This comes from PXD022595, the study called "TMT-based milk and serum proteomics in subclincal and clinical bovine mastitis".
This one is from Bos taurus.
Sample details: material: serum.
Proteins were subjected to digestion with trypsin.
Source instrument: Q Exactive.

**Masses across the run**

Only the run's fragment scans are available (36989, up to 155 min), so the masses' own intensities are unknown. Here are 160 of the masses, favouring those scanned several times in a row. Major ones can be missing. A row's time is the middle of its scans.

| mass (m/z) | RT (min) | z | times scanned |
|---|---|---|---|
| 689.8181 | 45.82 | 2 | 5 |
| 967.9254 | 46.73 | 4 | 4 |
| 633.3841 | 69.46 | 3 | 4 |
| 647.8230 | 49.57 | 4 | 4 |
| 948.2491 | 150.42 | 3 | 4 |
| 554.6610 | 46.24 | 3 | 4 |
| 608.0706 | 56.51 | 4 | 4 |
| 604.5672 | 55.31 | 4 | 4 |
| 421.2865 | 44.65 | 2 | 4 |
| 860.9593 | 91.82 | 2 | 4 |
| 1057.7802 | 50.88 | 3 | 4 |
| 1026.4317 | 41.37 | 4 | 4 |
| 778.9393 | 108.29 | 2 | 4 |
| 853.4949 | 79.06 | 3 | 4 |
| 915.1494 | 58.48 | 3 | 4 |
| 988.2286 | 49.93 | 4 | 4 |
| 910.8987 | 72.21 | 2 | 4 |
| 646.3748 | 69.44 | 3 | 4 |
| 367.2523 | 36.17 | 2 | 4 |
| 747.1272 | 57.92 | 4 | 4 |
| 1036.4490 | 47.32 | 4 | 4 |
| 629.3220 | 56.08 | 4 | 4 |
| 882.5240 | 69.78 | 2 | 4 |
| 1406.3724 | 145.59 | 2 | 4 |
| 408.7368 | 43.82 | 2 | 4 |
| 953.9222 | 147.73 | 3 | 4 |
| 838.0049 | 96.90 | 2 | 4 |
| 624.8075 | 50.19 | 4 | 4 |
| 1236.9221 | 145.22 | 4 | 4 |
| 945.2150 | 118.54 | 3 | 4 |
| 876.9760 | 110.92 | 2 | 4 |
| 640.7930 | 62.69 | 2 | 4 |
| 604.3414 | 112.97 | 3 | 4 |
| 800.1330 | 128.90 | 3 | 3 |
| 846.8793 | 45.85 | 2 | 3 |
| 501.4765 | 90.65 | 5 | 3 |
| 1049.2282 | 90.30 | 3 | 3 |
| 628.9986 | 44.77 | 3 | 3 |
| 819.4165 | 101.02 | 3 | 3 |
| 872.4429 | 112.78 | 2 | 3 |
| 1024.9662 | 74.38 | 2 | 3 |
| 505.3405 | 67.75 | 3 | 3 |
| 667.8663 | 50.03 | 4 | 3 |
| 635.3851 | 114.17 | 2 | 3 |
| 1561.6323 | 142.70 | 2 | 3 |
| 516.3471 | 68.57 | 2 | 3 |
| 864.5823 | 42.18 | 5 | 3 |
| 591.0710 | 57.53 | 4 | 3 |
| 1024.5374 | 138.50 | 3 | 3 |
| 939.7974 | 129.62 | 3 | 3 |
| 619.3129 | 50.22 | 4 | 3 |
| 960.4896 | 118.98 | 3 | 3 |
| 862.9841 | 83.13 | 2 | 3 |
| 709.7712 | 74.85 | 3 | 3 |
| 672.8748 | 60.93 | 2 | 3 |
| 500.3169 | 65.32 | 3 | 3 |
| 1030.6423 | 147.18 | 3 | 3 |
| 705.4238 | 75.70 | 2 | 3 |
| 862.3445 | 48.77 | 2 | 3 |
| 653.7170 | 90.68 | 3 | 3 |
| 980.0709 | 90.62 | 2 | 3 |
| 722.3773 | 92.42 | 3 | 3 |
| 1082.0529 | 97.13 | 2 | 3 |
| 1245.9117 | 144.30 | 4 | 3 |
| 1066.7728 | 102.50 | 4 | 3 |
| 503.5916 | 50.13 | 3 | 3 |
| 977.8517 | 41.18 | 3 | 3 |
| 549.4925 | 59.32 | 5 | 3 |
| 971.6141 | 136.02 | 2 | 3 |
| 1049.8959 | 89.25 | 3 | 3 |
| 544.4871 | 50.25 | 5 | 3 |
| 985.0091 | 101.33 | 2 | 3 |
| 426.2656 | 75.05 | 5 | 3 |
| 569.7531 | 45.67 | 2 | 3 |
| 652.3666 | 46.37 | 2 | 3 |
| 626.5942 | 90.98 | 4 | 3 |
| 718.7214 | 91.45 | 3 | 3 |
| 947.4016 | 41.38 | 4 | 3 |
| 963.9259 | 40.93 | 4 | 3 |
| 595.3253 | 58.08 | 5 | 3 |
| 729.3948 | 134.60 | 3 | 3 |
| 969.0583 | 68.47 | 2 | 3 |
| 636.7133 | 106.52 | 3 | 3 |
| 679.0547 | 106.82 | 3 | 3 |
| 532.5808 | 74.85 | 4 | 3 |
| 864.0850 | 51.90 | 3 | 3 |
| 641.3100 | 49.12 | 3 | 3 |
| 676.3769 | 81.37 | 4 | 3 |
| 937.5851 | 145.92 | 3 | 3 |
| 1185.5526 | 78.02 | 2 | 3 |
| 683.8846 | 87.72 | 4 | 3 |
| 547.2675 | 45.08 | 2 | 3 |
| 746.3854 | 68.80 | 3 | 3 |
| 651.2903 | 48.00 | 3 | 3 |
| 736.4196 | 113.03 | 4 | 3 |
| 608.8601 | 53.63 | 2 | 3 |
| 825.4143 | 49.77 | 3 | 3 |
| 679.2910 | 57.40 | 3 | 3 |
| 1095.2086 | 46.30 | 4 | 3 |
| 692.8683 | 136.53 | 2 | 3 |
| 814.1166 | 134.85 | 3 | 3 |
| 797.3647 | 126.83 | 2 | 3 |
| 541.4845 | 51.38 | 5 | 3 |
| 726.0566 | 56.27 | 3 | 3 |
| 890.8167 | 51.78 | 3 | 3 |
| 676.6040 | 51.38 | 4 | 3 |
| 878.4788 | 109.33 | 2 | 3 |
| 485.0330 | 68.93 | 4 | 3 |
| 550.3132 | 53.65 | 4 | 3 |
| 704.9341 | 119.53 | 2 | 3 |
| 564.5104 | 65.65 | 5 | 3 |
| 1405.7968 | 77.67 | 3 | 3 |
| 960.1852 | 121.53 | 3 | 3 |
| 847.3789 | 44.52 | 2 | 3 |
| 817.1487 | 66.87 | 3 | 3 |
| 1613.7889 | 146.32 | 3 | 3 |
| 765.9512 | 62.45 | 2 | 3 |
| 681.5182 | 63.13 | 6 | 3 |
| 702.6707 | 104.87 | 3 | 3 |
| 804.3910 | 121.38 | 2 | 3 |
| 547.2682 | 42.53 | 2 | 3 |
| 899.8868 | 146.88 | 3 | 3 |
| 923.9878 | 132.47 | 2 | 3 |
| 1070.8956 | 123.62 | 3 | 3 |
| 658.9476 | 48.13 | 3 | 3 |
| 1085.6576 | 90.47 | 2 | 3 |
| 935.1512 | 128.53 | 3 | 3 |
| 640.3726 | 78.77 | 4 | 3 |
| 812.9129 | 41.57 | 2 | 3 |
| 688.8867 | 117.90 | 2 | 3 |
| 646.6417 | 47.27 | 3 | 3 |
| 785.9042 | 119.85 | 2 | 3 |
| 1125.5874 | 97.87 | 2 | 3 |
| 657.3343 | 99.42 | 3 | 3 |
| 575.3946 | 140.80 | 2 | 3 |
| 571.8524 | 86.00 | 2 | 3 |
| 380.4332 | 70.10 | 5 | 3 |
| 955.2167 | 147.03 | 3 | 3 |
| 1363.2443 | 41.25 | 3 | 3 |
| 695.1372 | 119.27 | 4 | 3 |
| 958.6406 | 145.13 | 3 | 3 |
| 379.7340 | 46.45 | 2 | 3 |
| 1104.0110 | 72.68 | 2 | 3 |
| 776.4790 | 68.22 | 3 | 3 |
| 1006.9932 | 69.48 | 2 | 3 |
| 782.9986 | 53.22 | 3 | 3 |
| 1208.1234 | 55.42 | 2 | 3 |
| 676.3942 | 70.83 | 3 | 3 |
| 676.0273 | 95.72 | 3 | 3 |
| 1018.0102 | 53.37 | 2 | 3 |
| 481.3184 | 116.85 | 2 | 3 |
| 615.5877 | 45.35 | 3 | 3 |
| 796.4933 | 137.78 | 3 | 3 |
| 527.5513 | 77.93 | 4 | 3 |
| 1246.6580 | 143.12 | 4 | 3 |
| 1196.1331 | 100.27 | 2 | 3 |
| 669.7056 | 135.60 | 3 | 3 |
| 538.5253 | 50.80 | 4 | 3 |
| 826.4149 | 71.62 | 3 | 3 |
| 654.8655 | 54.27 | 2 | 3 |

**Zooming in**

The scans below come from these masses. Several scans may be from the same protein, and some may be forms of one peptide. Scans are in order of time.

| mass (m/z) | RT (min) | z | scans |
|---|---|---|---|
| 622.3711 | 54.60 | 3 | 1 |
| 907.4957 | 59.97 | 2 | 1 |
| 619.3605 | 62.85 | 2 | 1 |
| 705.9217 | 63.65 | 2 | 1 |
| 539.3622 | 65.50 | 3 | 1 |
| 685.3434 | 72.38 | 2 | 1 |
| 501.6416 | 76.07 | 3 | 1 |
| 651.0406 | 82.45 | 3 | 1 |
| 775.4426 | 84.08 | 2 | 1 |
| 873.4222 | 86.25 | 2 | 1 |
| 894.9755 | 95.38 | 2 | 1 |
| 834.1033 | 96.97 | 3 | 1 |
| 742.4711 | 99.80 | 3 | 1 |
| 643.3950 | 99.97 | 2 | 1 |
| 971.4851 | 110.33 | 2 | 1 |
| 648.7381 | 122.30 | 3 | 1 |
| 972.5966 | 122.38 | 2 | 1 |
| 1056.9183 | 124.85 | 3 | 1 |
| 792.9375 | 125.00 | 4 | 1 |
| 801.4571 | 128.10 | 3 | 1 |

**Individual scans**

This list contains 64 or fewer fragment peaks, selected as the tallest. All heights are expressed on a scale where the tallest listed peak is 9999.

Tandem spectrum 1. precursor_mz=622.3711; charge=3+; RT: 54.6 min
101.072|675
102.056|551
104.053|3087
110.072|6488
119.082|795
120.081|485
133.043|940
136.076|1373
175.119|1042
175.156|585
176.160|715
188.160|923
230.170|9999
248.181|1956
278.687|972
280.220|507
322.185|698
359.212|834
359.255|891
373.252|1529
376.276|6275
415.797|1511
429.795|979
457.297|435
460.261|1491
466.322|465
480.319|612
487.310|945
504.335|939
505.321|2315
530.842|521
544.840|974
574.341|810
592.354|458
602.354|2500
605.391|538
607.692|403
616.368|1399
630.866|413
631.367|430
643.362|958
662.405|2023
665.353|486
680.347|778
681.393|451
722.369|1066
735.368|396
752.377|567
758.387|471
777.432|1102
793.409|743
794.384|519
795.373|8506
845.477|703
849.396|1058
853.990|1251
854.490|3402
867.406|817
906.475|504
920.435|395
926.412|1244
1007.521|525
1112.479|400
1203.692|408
Identified fragments: 230.170 = tag ion, 376.276 = y1, 602.354 = b7++, 662.405 = y4, 373.252 = b3++, 616.368 = prec-H2O+++, 777.432 = y5, 429.795 = b4++, 544.840 = b6++, 487.310 = y2-NH3, 504.335 = y2, 101.072 = immonium Q, 480.319 = b5++, 102.056 = immonium E, 1007.521 = y7, 906.475 = y6, 681.393 = b9++, 631.367 = b8++ M+1, 630.866 = b8++, 1203.692 = b7
Best hit: [+229.1629]-K[+229.1629]GTLTEDGTQK[+229.1629]
Conf.: almost certain
Other possibilities: none
From: Coagulation factor V (F5, Q28107)

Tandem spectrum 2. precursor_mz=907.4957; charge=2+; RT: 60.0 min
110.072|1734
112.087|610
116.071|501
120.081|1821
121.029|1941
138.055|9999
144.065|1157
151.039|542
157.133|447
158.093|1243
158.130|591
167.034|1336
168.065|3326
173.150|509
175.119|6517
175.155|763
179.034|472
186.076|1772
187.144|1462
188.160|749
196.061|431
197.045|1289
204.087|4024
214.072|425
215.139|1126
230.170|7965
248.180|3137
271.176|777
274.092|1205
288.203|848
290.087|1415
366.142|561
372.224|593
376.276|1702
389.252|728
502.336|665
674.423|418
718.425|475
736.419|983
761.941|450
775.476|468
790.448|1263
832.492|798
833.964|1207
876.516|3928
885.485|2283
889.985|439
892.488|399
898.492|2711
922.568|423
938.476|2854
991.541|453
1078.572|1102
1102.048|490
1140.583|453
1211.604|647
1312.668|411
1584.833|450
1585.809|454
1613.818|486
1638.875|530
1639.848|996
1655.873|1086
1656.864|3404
Identified fragments: 230.170 = tag ion, 175.119 = y1, 876.516 = y8, 938.476 = b7, 898.492 = prec-H2O++, 120.081 = immonium F, 790.448 = y13++, 158.093 = y1-NH3, 833.964 = y14++, 1078.572 = y10, 1639.848 = b14, 736.419 = b5, 288.203 = y2, 271.176 = y2-NH3, 389.252 = y3, 502.336 = y4, 1211.604 = b10, 112.087 = immonium R-NH3, 372.224 = y3-NH3, 718.425 = y11++, 775.476 = y7, 991.541 = y9, 1140.583 = b9, 761.941 = y12++, 674.423 = y6, 1312.668 = b11
Best hit: FSGSK[+229.1629]SDTTATLTIR
Conf.: almost certain
Other possibilities: none
From: Ig-like domain-containing protein (A0ABI0P7L9)

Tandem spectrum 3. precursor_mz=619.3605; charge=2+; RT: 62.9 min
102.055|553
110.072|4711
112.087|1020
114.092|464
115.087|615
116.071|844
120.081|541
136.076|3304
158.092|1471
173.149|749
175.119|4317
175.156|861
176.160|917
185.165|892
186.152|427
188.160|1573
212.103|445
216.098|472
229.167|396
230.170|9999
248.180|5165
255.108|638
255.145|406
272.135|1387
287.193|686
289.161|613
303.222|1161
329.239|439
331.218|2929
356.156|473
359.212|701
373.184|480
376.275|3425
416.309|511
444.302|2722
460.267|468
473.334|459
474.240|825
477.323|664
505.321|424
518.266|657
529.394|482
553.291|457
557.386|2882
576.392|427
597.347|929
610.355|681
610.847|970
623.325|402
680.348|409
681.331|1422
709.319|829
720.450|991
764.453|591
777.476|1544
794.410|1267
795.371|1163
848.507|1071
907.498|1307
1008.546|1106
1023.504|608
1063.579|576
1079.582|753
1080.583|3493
Identified fragments: 230.170 = tag ion, 175.119 = y1, 136.076 = immonium Y, 331.218 = b1, 557.386 = b3, 444.302 = b2, 777.476 = b5, 158.092 = y1-NH3, 681.331 = y6, 272.135 = y2-NH3, 907.498 = y8, 794.410 = y7, 303.222 = a1, 848.507 = b6, 112.087 = immonium R-NH3, 720.450 = b4, 610.847 = prec-NH3++, 610.355 = prec-H2O++, 518.266 = y5, 289.161 = y2, 416.309 = a2, 529.394 = a3, 373.184 = y3-NH3
Best hit: [+229.1629]-TLIYGATNR
Conf.: almost certain
Other possibilities: none
From: Ig lamda chain variable region (A0A6B9SF49)

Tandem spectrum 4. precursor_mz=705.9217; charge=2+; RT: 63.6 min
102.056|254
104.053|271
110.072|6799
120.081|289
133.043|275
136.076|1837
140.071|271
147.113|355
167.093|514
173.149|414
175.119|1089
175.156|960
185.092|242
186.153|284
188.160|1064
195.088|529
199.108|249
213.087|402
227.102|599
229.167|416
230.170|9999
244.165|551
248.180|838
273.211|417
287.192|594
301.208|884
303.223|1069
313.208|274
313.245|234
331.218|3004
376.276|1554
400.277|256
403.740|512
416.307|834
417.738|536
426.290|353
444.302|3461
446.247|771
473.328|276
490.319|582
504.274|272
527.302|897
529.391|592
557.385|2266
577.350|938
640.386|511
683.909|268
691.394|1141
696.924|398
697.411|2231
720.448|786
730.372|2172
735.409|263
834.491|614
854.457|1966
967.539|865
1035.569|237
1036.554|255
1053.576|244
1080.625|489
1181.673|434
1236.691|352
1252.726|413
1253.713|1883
Identified fragments: 230.170 = tag ion, 444.302 = b2, 331.218 = b1, 557.385 = b3, 697.411 = prec-NH3++, 854.457 = y5, 136.076 = immonium Y, 376.276 = y1, 691.394 = y4, 303.223 = a1, 577.350 = y3, 967.539 = y6, 416.307 = a2, 720.448 = b4, 834.491 = b5, 529.391 = a3, 490.319 = y2, 1080.625 = y7, 426.290 = b2-H2O, 1035.569 = b7
Best hit: [+229.1629]-TLIYNSNK[+229.1629]
Conf.: about even
Other possibilities: [+229.1629]-TIIYNNSK[+229.1629] [about even]
The fragments do not clearly separate these candidates.
From: Ig-like domain-containing protein (A0A3Q1LXG6), if the peptide is right

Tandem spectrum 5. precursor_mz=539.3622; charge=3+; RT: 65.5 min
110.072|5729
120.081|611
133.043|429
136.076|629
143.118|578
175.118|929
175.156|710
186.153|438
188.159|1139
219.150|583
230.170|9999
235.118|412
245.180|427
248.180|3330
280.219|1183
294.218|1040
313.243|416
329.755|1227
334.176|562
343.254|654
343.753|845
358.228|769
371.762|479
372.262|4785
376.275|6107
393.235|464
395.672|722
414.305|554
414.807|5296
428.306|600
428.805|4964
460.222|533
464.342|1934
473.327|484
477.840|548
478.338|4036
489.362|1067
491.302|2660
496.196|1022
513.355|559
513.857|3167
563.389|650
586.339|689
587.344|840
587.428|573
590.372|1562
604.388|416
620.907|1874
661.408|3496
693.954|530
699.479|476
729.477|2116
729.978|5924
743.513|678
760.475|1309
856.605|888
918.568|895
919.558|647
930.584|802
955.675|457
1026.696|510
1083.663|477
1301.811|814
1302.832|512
Identified fragments: 230.170 = tag ion, 376.275 = y1, 428.805 = b4++, 372.262 = b3++, 491.302 = y2, 620.907 = b8++, 760.475 = y5, 856.605 = b4, 743.513 = b3, 563.389 = b7++, 604.388 = y3
Best hit: [+229.1629]-VGK[+229.1629]LGVLDK[+229.1629]
Conf.: about even
Other possibilities: [+229.1629]-VGK[+229.1629]LVGLDK[+229.1629] [about even]
Two adjacent residues could be the other way round.
From: SET binding protein 1 (SETBP1, F1MHB3), if the peptide is right

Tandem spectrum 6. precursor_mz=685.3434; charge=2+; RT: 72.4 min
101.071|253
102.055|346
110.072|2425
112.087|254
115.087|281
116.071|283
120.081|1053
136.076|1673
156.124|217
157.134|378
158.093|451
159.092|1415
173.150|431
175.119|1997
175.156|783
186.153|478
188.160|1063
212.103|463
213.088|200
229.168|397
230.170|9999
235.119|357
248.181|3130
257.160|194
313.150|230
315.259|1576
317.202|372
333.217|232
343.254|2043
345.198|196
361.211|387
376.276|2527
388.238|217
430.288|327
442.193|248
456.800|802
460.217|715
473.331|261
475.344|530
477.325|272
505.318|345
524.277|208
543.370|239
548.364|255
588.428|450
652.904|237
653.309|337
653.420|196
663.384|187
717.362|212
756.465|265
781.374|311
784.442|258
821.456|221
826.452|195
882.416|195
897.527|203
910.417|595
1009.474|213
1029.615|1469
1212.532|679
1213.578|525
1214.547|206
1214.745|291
Identified fragments: 230.170 = tag ion, 175.119 = y1, 136.076 = immonium Y, 159.092 = immonium W, 910.417 = b5, 158.093 = y1-NH3, 361.211 = b1, 102.055 = immonium E, 653.309 = b3, 781.374 = b4, 112.087 = immonium R-NH3, 101.071 = immonium Q, 333.217 = a1, 1009.474 = y7, 717.362 = y5, 524.277 = b2, 257.160 = y2-NH3
Best hit: [+229.1629]-MYEQEWVR
Conf.: almost certain
Other possibilities: none
From: Coagulation factor V (F5, Q28107)

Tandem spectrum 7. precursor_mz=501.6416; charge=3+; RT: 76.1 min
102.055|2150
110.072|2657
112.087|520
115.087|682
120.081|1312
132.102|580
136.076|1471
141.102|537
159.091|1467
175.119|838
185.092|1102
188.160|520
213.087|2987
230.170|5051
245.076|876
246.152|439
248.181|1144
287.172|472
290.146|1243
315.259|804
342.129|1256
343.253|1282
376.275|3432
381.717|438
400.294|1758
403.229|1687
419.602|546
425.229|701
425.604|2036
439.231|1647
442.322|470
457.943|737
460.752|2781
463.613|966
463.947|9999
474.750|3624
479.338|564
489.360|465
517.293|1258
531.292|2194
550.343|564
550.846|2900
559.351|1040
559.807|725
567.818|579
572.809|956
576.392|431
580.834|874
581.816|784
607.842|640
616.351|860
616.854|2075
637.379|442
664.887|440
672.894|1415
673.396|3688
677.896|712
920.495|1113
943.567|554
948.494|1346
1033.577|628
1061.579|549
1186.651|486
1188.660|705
Identified fragments: 230.170 = tag ion, 550.846 = b5++, 400.294 = b3++, 403.229 = y3, 159.091 = immonium W, 343.253 = b1, 580.834 = y7++, 315.259 = a1, 677.896 = b7-NH3++, 132.102 = y1, 112.087 = immonium R-NH3, 442.322 = b2
Best hit: [+229.1629]-IVK[+229.1629]WDRDL
Conf.: almost certain
Other possibilities: none
From: Beta-2-microglobulin (B2M, P01888)

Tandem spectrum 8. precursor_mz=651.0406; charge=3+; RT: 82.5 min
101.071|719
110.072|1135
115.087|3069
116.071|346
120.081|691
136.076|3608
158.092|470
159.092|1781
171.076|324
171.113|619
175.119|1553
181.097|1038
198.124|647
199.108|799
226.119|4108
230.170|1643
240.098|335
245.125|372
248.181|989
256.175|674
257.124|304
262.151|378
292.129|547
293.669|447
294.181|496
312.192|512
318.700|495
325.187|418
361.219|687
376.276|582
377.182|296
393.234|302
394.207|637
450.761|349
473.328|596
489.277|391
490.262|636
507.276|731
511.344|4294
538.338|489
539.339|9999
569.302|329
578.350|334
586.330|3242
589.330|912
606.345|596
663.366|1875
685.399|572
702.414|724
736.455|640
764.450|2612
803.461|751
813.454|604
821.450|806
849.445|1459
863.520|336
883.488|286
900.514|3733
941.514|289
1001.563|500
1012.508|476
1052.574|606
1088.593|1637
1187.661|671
Identified fragments: no ion series assigned
Best hit: no reliable match
Part of the spectrum fits: [+229.1629]-YNVGWYQQVPGSGLR [z=3] - 175.119 = y1, 489.277 = y5, 507.276 = b2, 586.330 = y6, 606.345 = b3, 663.366 = b4, 685.399 = y7, 813.454 = y8, 849.445 = b5, 941.514 = y9, 1012.508 = b6

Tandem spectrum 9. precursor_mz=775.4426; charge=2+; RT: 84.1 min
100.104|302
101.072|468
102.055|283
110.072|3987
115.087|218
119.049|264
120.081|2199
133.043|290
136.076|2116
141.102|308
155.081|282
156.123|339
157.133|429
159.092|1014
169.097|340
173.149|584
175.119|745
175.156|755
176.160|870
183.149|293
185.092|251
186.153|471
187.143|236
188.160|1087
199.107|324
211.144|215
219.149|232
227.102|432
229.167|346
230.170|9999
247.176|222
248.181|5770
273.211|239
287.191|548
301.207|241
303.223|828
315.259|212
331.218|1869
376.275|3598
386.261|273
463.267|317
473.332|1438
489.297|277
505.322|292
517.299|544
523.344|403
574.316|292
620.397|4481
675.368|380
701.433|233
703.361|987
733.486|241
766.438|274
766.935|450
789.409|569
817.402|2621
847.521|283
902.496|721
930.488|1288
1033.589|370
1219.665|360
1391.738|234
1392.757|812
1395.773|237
Identified fragments: 230.170 = tag ion, 620.397 = y3, 376.275 = y1, 817.402 = b5, 120.081 = immonium F, 331.218 = b1, 930.488 = b6, 159.092 = immonium W, 703.361 = b4, 303.223 = a1, 902.496 = a6, 789.409 = a5, 517.299 = b2, 766.935 = prec-NH3++, 523.344 = y2, 675.368 = a4, 1033.589 = y7, 1219.665 = y8, 574.316 = b3, 847.521 = y5, 102.055 = immonium E, 489.297 = a2, 766.438 = prec-H2O++, 733.486 = y4
Best hit: [+229.1629]-TWGENIPFK[+229.1629]
Conf.: almost certain
Other possibilities: none
From: Coagulation factor V (F5, Q28107)

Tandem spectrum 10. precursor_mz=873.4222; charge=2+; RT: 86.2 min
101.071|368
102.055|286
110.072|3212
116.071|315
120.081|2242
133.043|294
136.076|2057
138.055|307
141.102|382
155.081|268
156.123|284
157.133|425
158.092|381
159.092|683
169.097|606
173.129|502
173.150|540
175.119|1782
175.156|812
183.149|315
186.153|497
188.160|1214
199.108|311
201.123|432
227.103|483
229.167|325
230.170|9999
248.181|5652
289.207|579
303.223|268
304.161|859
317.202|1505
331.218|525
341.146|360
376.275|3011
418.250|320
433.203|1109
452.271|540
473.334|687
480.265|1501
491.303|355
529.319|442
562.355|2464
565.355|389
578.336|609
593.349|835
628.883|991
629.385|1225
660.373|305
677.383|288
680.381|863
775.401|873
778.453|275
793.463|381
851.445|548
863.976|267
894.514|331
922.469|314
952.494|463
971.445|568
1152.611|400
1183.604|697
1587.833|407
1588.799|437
Identified fragments: 230.170 = tag ion, 120.081 = immonium F, 136.076 = immonium Y, 175.119 = y1, 433.203 = y3, 775.401 = b5, 304.161 = y2, 971.445 = y7, 331.218 = b1, 158.092 = y1-NH3, 418.250 = b2, 922.469 = b6, 660.373 = b4, 102.055 = immonium E, 303.223 = a1
Best hit: [+229.1629]-TSLEDFYLDEER
Conf.: almost certain
Other possibilities: none
From: Pigment epithelium-derived factor (SERPINF1, Q95121)

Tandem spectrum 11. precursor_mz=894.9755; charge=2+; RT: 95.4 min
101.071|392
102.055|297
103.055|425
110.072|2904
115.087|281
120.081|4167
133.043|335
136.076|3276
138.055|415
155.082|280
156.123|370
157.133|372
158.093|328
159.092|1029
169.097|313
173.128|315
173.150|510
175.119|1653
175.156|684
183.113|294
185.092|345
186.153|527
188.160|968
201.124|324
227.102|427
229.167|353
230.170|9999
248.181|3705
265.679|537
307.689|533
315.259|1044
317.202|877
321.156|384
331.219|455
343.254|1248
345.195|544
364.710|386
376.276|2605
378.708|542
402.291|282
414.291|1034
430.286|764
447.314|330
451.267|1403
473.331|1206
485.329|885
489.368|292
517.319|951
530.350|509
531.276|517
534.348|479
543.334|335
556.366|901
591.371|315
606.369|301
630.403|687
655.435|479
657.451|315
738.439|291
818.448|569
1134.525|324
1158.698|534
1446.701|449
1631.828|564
Identified fragments: 230.170 = tag ion, 120.081 = immonium F, 136.076 = immonium Y, 175.119 = y1, 451.267 = y3, 343.254 = b1, 315.259 = a1, 414.291 = b2, 556.366 = b4, 485.329 = b3, 655.435 = b5, 1446.701 = y13, 321.156 = y2-NH3, 158.093 = y1-NH3, 1134.525 = y9
Best hit: [+229.1629]-LAAAVSNFGYDLYR
Conf.: almost certain
Other possibilities: none
From: Pigment epithelium-derived factor (SERPINF1, Q95121)

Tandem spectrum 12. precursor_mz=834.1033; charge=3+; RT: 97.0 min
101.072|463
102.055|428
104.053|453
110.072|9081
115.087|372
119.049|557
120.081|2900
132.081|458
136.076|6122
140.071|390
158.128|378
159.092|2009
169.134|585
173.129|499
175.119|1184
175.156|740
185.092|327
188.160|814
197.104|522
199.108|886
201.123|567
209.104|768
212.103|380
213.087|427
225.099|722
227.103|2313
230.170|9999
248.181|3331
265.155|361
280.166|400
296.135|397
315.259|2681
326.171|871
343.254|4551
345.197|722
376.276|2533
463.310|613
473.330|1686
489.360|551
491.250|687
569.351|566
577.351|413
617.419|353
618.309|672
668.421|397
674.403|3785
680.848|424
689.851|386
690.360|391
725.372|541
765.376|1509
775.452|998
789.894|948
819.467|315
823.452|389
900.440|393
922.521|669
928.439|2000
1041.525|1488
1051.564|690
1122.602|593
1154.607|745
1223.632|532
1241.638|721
Identified fragments: 230.170 = tag ion, 110.072 = immonium H, 136.076 = immonium Y, 674.403 = y4, 120.081 = immonium F, 376.276 = y1, 159.092 = immonium W, 928.439 = b5, 765.376 = b4, 1041.525 = b6, 775.452 = y5, 789.894 = b11++, 199.108 = TP internal, 209.104 = HA internal, 1154.607 = b7, 225.099 = SH internal, 345.197 = b1, 1241.638 = b8, 1051.564 = y7, 618.309 = b3, 922.521 = y6, 463.310 = y2, 1122.602 = y8, 201.123 = LS internal, 725.372 = b10++, 1223.632 = b8-H2O, 197.104 = SH-CO internal, 173.129 = LS-CO internal, 102.055 = immonium E, 680.848 = b9-H2O++, 577.351 = y3, 296.135 = SHA internal, 900.440 = a5, 689.851 = b9++, 212.103 = PN internal
Best hit: [+229.1629]-DWSFYLLSHAEFTPNSK[+229.1629]
Conf.: almost certain
Other possibilities: none
From: Beta-2-microglobulin (B2M, P01888)

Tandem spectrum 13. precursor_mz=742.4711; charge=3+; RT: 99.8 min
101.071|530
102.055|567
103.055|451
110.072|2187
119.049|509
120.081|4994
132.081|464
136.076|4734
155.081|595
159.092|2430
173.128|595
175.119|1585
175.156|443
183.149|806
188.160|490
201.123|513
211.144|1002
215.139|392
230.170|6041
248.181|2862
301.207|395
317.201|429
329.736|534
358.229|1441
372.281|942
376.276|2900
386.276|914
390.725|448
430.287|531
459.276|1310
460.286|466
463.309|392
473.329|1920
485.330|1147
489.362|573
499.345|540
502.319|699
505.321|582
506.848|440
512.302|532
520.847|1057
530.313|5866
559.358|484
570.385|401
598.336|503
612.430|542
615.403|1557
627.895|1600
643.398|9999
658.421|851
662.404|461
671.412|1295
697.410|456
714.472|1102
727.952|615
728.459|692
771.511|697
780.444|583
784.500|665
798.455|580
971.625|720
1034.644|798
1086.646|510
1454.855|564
Identified fragments: 230.170 = tag ion, 627.895 = b8++, 175.119 = y1, 671.412 = b9++, 485.330 = b5++, 520.847 = b6++, 386.276 = b3++, 658.421 = y6, 971.625 = y9, 771.511 = y7, 728.459 = b10++ M+1, 784.500 = b11++, 727.952 = b10++, 1454.855 = y14, 329.736 = b2++, 1086.646 = y10, 559.358 = y5, 460.286 = y4, 662.404 = b9-H2O++, 570.385 = b7++, 301.207 = b1
Best hit: [+229.1629]-AK[+229.1629]LPTAVDSLLVVTLAR
Conf.: almost certain
Other possibilities: none
From: Peptidoglycan recognition protein 1 (PGLYRP2, E1BH94)

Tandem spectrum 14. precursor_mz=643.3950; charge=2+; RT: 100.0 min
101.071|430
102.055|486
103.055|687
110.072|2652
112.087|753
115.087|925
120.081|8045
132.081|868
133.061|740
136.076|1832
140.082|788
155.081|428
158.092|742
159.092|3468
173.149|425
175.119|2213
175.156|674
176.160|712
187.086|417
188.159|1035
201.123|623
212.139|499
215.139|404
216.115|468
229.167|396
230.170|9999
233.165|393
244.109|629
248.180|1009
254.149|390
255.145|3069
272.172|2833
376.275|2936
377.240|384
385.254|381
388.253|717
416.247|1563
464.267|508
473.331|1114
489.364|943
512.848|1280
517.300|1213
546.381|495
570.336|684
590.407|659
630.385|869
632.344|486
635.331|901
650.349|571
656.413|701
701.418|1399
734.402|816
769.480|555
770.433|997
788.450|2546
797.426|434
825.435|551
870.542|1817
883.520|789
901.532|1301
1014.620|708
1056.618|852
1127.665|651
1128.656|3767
Identified fragments: 230.170 = tag ion, 159.092 = immonium W, 255.145 = y2-NH3, 272.172 = y2, 788.450 = b5, 175.119 = y1, 870.542 = y8, 416.247 = b1, 701.418 = b4, 901.532 = b6, 517.300 = b2, 770.433 = b5-H2O, 630.385 = b3, 883.520 = b6-H2O, 112.087 = immonium R-NH3, 158.092 = y1-NH3, 388.253 = a1, 1014.620 = b7, 656.413 = y6, 385.254 = y3
Best hit: [+229.1629]-WTIASLIPR
Conf.: almost certain
Other possibilities: none
From: Coagulation factor V (F5, Q28107)

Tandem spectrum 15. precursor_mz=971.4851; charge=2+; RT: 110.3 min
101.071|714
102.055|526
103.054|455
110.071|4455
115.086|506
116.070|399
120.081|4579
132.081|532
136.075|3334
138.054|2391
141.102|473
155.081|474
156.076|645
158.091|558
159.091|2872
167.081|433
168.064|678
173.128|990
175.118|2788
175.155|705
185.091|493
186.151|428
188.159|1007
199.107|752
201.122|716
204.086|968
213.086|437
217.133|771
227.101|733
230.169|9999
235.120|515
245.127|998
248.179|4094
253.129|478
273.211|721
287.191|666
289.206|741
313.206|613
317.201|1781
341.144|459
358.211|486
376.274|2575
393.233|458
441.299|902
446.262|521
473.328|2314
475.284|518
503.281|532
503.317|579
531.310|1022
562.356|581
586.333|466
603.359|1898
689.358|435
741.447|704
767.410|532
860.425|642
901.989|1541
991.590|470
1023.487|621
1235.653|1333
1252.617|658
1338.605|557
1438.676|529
Identified fragments: 230.169 = tag ion, 120.081 = immonium F, 136.075 = immonium Y, 159.091 = immonium W, 175.118 = y1, 603.359 = y5, 317.201 = b1, 289.206 = a1, 1252.617 = y10, 860.425 = b5, 1023.487 = b6, 158.091 = y1-NH3, 1338.605 = b8, 503.281 = b2, 1438.676 = y11, 102.055 = immonium E, 475.284 = a2, 358.211 = PFL internal, 586.333 = y5-NH3, 689.358 = b3
Best hit: [+229.1629]-SWWGNYWEPFLAR at M+1
Conf.: almost certain
Other possibilities: none
From: Coagulation factor V (F5, Q28107)

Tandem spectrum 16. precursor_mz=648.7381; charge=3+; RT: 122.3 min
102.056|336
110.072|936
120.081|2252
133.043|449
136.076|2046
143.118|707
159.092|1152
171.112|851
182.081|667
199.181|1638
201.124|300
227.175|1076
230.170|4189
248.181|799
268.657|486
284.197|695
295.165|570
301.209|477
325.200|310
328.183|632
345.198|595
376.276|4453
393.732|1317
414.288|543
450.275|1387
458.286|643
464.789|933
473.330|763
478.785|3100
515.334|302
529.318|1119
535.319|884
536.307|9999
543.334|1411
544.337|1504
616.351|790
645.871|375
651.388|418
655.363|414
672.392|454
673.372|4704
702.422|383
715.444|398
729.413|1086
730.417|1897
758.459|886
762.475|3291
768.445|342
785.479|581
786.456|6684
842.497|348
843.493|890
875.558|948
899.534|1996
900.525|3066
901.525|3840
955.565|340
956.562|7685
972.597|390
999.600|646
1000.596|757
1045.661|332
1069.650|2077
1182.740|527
Identified fragments: 536.307 = y2, 956.562 = b8, 786.456 = b6, 673.372 = b5, 376.276 = y1, 230.170 = tag ion, 762.475 = y4, 1069.650 = b9, 899.534 = b7, 199.181 = LI-CO internal, 529.318 = b3, 227.175 = LI internal, 875.558 = y5, 758.459 = a6, 171.112 = GL internal, 616.351 = b4, 143.118 = GL-CO internal, 284.197 = GLI internal, 458.286 = b2, 345.198 = b1, 1182.740 = b10, 268.657 = y2++, 133.043 = immonium C(cam), 655.363 = b5-H2O, 972.597 = prec++, 768.445 = b6-H2O, 1045.661 = y7, 325.200 = y3++
Best hit: [+229.1629]-DLASGLIGLLLIC[+57.0215]K[+229.1629]
Conf.: almost certain
Other possibilities: none
From: Coagulation factor V (F5, Q28107)

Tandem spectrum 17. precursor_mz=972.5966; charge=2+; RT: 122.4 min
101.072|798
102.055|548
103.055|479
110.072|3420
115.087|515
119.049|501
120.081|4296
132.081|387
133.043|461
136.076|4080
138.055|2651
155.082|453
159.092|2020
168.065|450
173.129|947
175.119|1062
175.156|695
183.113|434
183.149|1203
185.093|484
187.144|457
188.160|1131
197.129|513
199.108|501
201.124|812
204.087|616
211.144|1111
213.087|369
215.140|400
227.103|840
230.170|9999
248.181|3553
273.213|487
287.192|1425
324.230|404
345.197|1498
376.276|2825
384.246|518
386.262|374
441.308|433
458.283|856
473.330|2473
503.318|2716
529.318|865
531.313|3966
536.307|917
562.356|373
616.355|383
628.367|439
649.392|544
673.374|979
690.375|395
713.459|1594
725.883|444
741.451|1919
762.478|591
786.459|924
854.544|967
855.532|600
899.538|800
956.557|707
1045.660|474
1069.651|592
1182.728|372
Same neutral mass as scan 16, in a different charge state and at about the same time. The peaks in common include that scan's b7, b8, b9, b10, y1, y2, y4 and y7.
Identified fragments: 230.170 = tag ion, 376.276 = y1, 345.197 = b1, 673.374 = b5, 786.459 = b6, 536.307 = y2, 529.318 = b3, 458.283 = b2, 899.538 = b7, 956.557 = b8, 1069.651 = b9, 762.478 = y4, 649.392 = y3, 1045.660 = y7, 133.043 = immonium C(cam), 616.355 = b4, 1182.728 = b10
Best hit: [+229.1629]-DLASGLIGLLLIC[+57.0215]K[+229.1629]
Conf.: highly likely
Other possibilities: none
From: Coagulation factor V (F5, Q28107)

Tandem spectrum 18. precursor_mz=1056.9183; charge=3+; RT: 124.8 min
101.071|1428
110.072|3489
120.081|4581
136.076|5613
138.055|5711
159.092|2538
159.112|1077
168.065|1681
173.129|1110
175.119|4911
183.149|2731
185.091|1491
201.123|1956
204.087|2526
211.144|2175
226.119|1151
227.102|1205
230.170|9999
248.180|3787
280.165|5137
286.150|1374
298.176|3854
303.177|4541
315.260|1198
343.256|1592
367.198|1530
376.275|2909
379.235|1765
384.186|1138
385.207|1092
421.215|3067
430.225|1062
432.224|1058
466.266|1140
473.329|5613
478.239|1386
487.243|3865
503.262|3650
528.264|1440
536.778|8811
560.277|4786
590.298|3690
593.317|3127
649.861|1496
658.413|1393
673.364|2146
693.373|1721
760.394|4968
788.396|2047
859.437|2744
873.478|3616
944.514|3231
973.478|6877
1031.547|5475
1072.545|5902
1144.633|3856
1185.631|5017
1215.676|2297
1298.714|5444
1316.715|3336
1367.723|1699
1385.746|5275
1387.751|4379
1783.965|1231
Identified fragments: 230.170 = tag ion, 973.478 = b8, 1072.545 = b9, 1031.547 = y10, 1298.714 = b11, 1385.746 = b12, 280.165 = LSP-H2O internal, 1185.631 = b10, 760.394 = y7, 175.119 = y1, 560.277 = y5, 303.177 = y2, 1387.751 = y14, 1144.633 = y11, 298.176 = LSP internal, 590.298 = b4, 503.262 = b3, 873.478 = y8, 1316.715 = y13, 944.514 = y9, 859.437 = b7, 183.149 = PL-CO internal, 1215.676 = y12, 211.144 = PL internal, 673.364 = y6, 788.396 = b6, 201.123 = LS internal, 649.861 = y13-H2O++, 185.091 = SP internal, 101.071 = immonium Q, 286.150 = y2-NH3, 384.186 = PTAN internal, 173.129 = LS-CO internal, 385.207 = SPLS internal, 432.224 = y3
Best hit: [+229.1629]-SGESPTANVLLSPLSVATALSALSLGAEQR
Conf.: almost certain
Other possibilities: none
From: Pigment epithelium-derived factor (SERPINF1, Q95121)

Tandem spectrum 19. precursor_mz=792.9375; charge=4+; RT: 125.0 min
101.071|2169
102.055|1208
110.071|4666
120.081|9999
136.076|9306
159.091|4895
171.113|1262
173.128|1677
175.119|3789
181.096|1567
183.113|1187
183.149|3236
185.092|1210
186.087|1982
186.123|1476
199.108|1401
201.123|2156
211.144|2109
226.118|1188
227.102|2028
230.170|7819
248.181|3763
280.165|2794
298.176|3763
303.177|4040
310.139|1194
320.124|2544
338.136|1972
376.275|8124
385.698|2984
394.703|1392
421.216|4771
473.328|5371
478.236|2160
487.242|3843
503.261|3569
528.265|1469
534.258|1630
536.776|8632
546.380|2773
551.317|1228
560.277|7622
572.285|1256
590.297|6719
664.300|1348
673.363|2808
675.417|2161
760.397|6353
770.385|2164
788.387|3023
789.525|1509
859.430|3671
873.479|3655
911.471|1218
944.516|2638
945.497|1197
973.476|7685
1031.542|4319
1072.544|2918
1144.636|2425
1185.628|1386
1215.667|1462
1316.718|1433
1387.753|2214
Same neutral mass as scan 18, in a different charge state and at about the same time. Recurring here: that scan's y7, y8, y9, y10, y11, y12, y13 and y14.
Identified fragments: 230.170 = tag ion, 973.476 = b8, 560.277 = y5, 590.297 = b4, 760.397 = y7, 1031.542 = y10, 303.177 = y2, 175.119 = y1, 298.176 = LSP internal, 859.430 = b7, 873.479 = y8, 503.261 = b3, 788.387 = b6, 1072.544 = b9, 673.363 = y6, 280.165 = LSP-H2O internal, 944.516 = y9, 1144.636 = y11, 1387.753 = y14, 101.071 = immonium Q, 770.385 = b6-H2O, 1215.667 = y12, 1316.718 = y13, 1185.628 = b10, 572.285 = b4-H2O, 102.055 = immonium E
Best hit: [+229.1629]-SGESPTANVLLSPLSVATALSALSLGAEQR
Conf.: almost certain
Other possibilities: none
From: Pigment epithelium-derived factor (SERPINF1, Q95121)

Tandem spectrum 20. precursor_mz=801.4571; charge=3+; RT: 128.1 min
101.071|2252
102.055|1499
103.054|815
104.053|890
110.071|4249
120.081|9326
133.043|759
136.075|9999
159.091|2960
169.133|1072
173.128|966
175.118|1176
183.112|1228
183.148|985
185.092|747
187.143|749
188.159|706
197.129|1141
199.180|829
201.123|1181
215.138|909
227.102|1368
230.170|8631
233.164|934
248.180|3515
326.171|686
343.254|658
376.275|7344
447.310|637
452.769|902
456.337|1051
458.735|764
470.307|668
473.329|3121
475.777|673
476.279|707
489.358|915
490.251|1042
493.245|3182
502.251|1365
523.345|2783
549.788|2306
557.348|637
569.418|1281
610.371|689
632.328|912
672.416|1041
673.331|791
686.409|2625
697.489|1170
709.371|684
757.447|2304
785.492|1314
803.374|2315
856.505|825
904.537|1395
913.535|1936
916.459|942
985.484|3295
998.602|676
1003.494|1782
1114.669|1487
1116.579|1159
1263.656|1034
Identified fragments: 136.075 = immonium Y, 120.081 = immonium F, 230.170 = tag ion, 376.275 = y1, 985.484 = b7-H2O, 523.345 = y2, 686.409 = y3, 803.374 = b5, 757.447 = y4, 913.535 = y6, 1003.494 = b7, 102.055 = immonium E, 183.112 = IS-H2O internal, 201.123 = IS internal, 1116.579 = b8, 490.251 = b2, 1263.656 = b9, 173.128 = IS-CO internal, 916.459 = b6, 104.053 = immonium M, 856.505 = y5, 185.092 = PS internal
Best hit: [+229.1629]-EMPSEISIFLLGVAYFK[+229.1629]
Conf.: highly likely
Other possibilities: none
From: Pigment epithelium-derived factor (SERPINF1, Q95121)

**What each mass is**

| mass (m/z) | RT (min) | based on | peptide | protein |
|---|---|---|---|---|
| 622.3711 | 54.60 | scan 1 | [+229.1629]-K[+229.1629]GTLTEDGTQK[+229.1629] | F5 |
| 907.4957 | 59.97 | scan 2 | FSGSK[+229.1629]SDTTATLTIR | Ig-like domain-containing protein (A0ABI0P7L9) |
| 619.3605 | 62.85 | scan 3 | [+229.1629]-TLIYGATNR | Ig lamda chain variable region (A0A6B9SF49) |
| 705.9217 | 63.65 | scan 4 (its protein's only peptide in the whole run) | [+229.1629]-TLIYNSNK[+229.1629] (uncertain) | Ig-like domain-containing protein (A0A3Q1LXG6), if the peptide is right (rests on one peptide) |
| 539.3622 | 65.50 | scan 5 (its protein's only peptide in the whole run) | [+229.1629]-VGK[+229.1629]LGVLDK[+229.1629] (uncertain) | SETBP1, if the peptide is right (rests on one peptide) |
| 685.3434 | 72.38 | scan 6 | [+229.1629]-MYEQEWVR | F5 |
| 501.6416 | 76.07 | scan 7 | [+229.1629]-IVK[+229.1629]WDRDL | B2M |
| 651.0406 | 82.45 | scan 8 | unknown | - |
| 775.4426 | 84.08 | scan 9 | [+229.1629]-TWGENIPFK[+229.1629] | F5 |
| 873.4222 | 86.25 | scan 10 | [+229.1629]-TSLEDFYLDEER | SERPINF1 |
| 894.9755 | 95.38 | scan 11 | [+229.1629]-LAAAVSNFGYDLYR | SERPINF1 |
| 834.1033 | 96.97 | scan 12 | [+229.1629]-DWSFYLLSHAEFTPNSK[+229.1629] | B2M |
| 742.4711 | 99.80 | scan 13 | [+229.1629]-AK[+229.1629]LPTAVDSLLVVTLAR | PGLYRP2 |
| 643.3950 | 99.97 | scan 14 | [+229.1629]-WTIASLIPR | F5 |
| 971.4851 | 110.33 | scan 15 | [+229.1629]-SWWGNYWEPFLAR at M+1 | F5 |
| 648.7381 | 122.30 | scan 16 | [+229.1629]-DLASGLIGLLLIC[+57.0215]K[+229.1629] | F5 |
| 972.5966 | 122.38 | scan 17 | [+229.1629]-DLASGLIGLLLIC[+57.0215]K[+229.1629] | F5 |
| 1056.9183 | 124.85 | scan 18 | [+229.1629]-SGESPTANVLLSPLSVATALSALSLGAEQR | SERPINF1 |
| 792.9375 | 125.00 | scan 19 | [+229.1629]-SGESPTANVLLSPLSVATALSALSLGAEQR | SERPINF1 |
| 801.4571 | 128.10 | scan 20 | [+229.1629]-EMPSEISIFLLGVAYFK[+229.1629] | SERPINF1 |

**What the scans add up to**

- Scans 1, 6, 9, 14, 15, 16 and 17: 6 peptides of Coagulation factor V (F5, Q28107). These scans cover residues 195-205, 306-314, 513-526, 968-976, 1807-1814 and 2077-2089 of its 2211 residues.
- Scans 7 and 12: 2 peptides of Beta-2-microglobulin (B2M, P01888). These scans cover residues 78-94 and 111-118 of its 118 residues.
- Scans 10, 11, 18, 19 and 20: 4 peptides of Pigment epithelium-derived factor (SERPINF1, Q95121). These scans cover residues 52-65, 68-97, 196-212 and 224-235 of its 416 residues.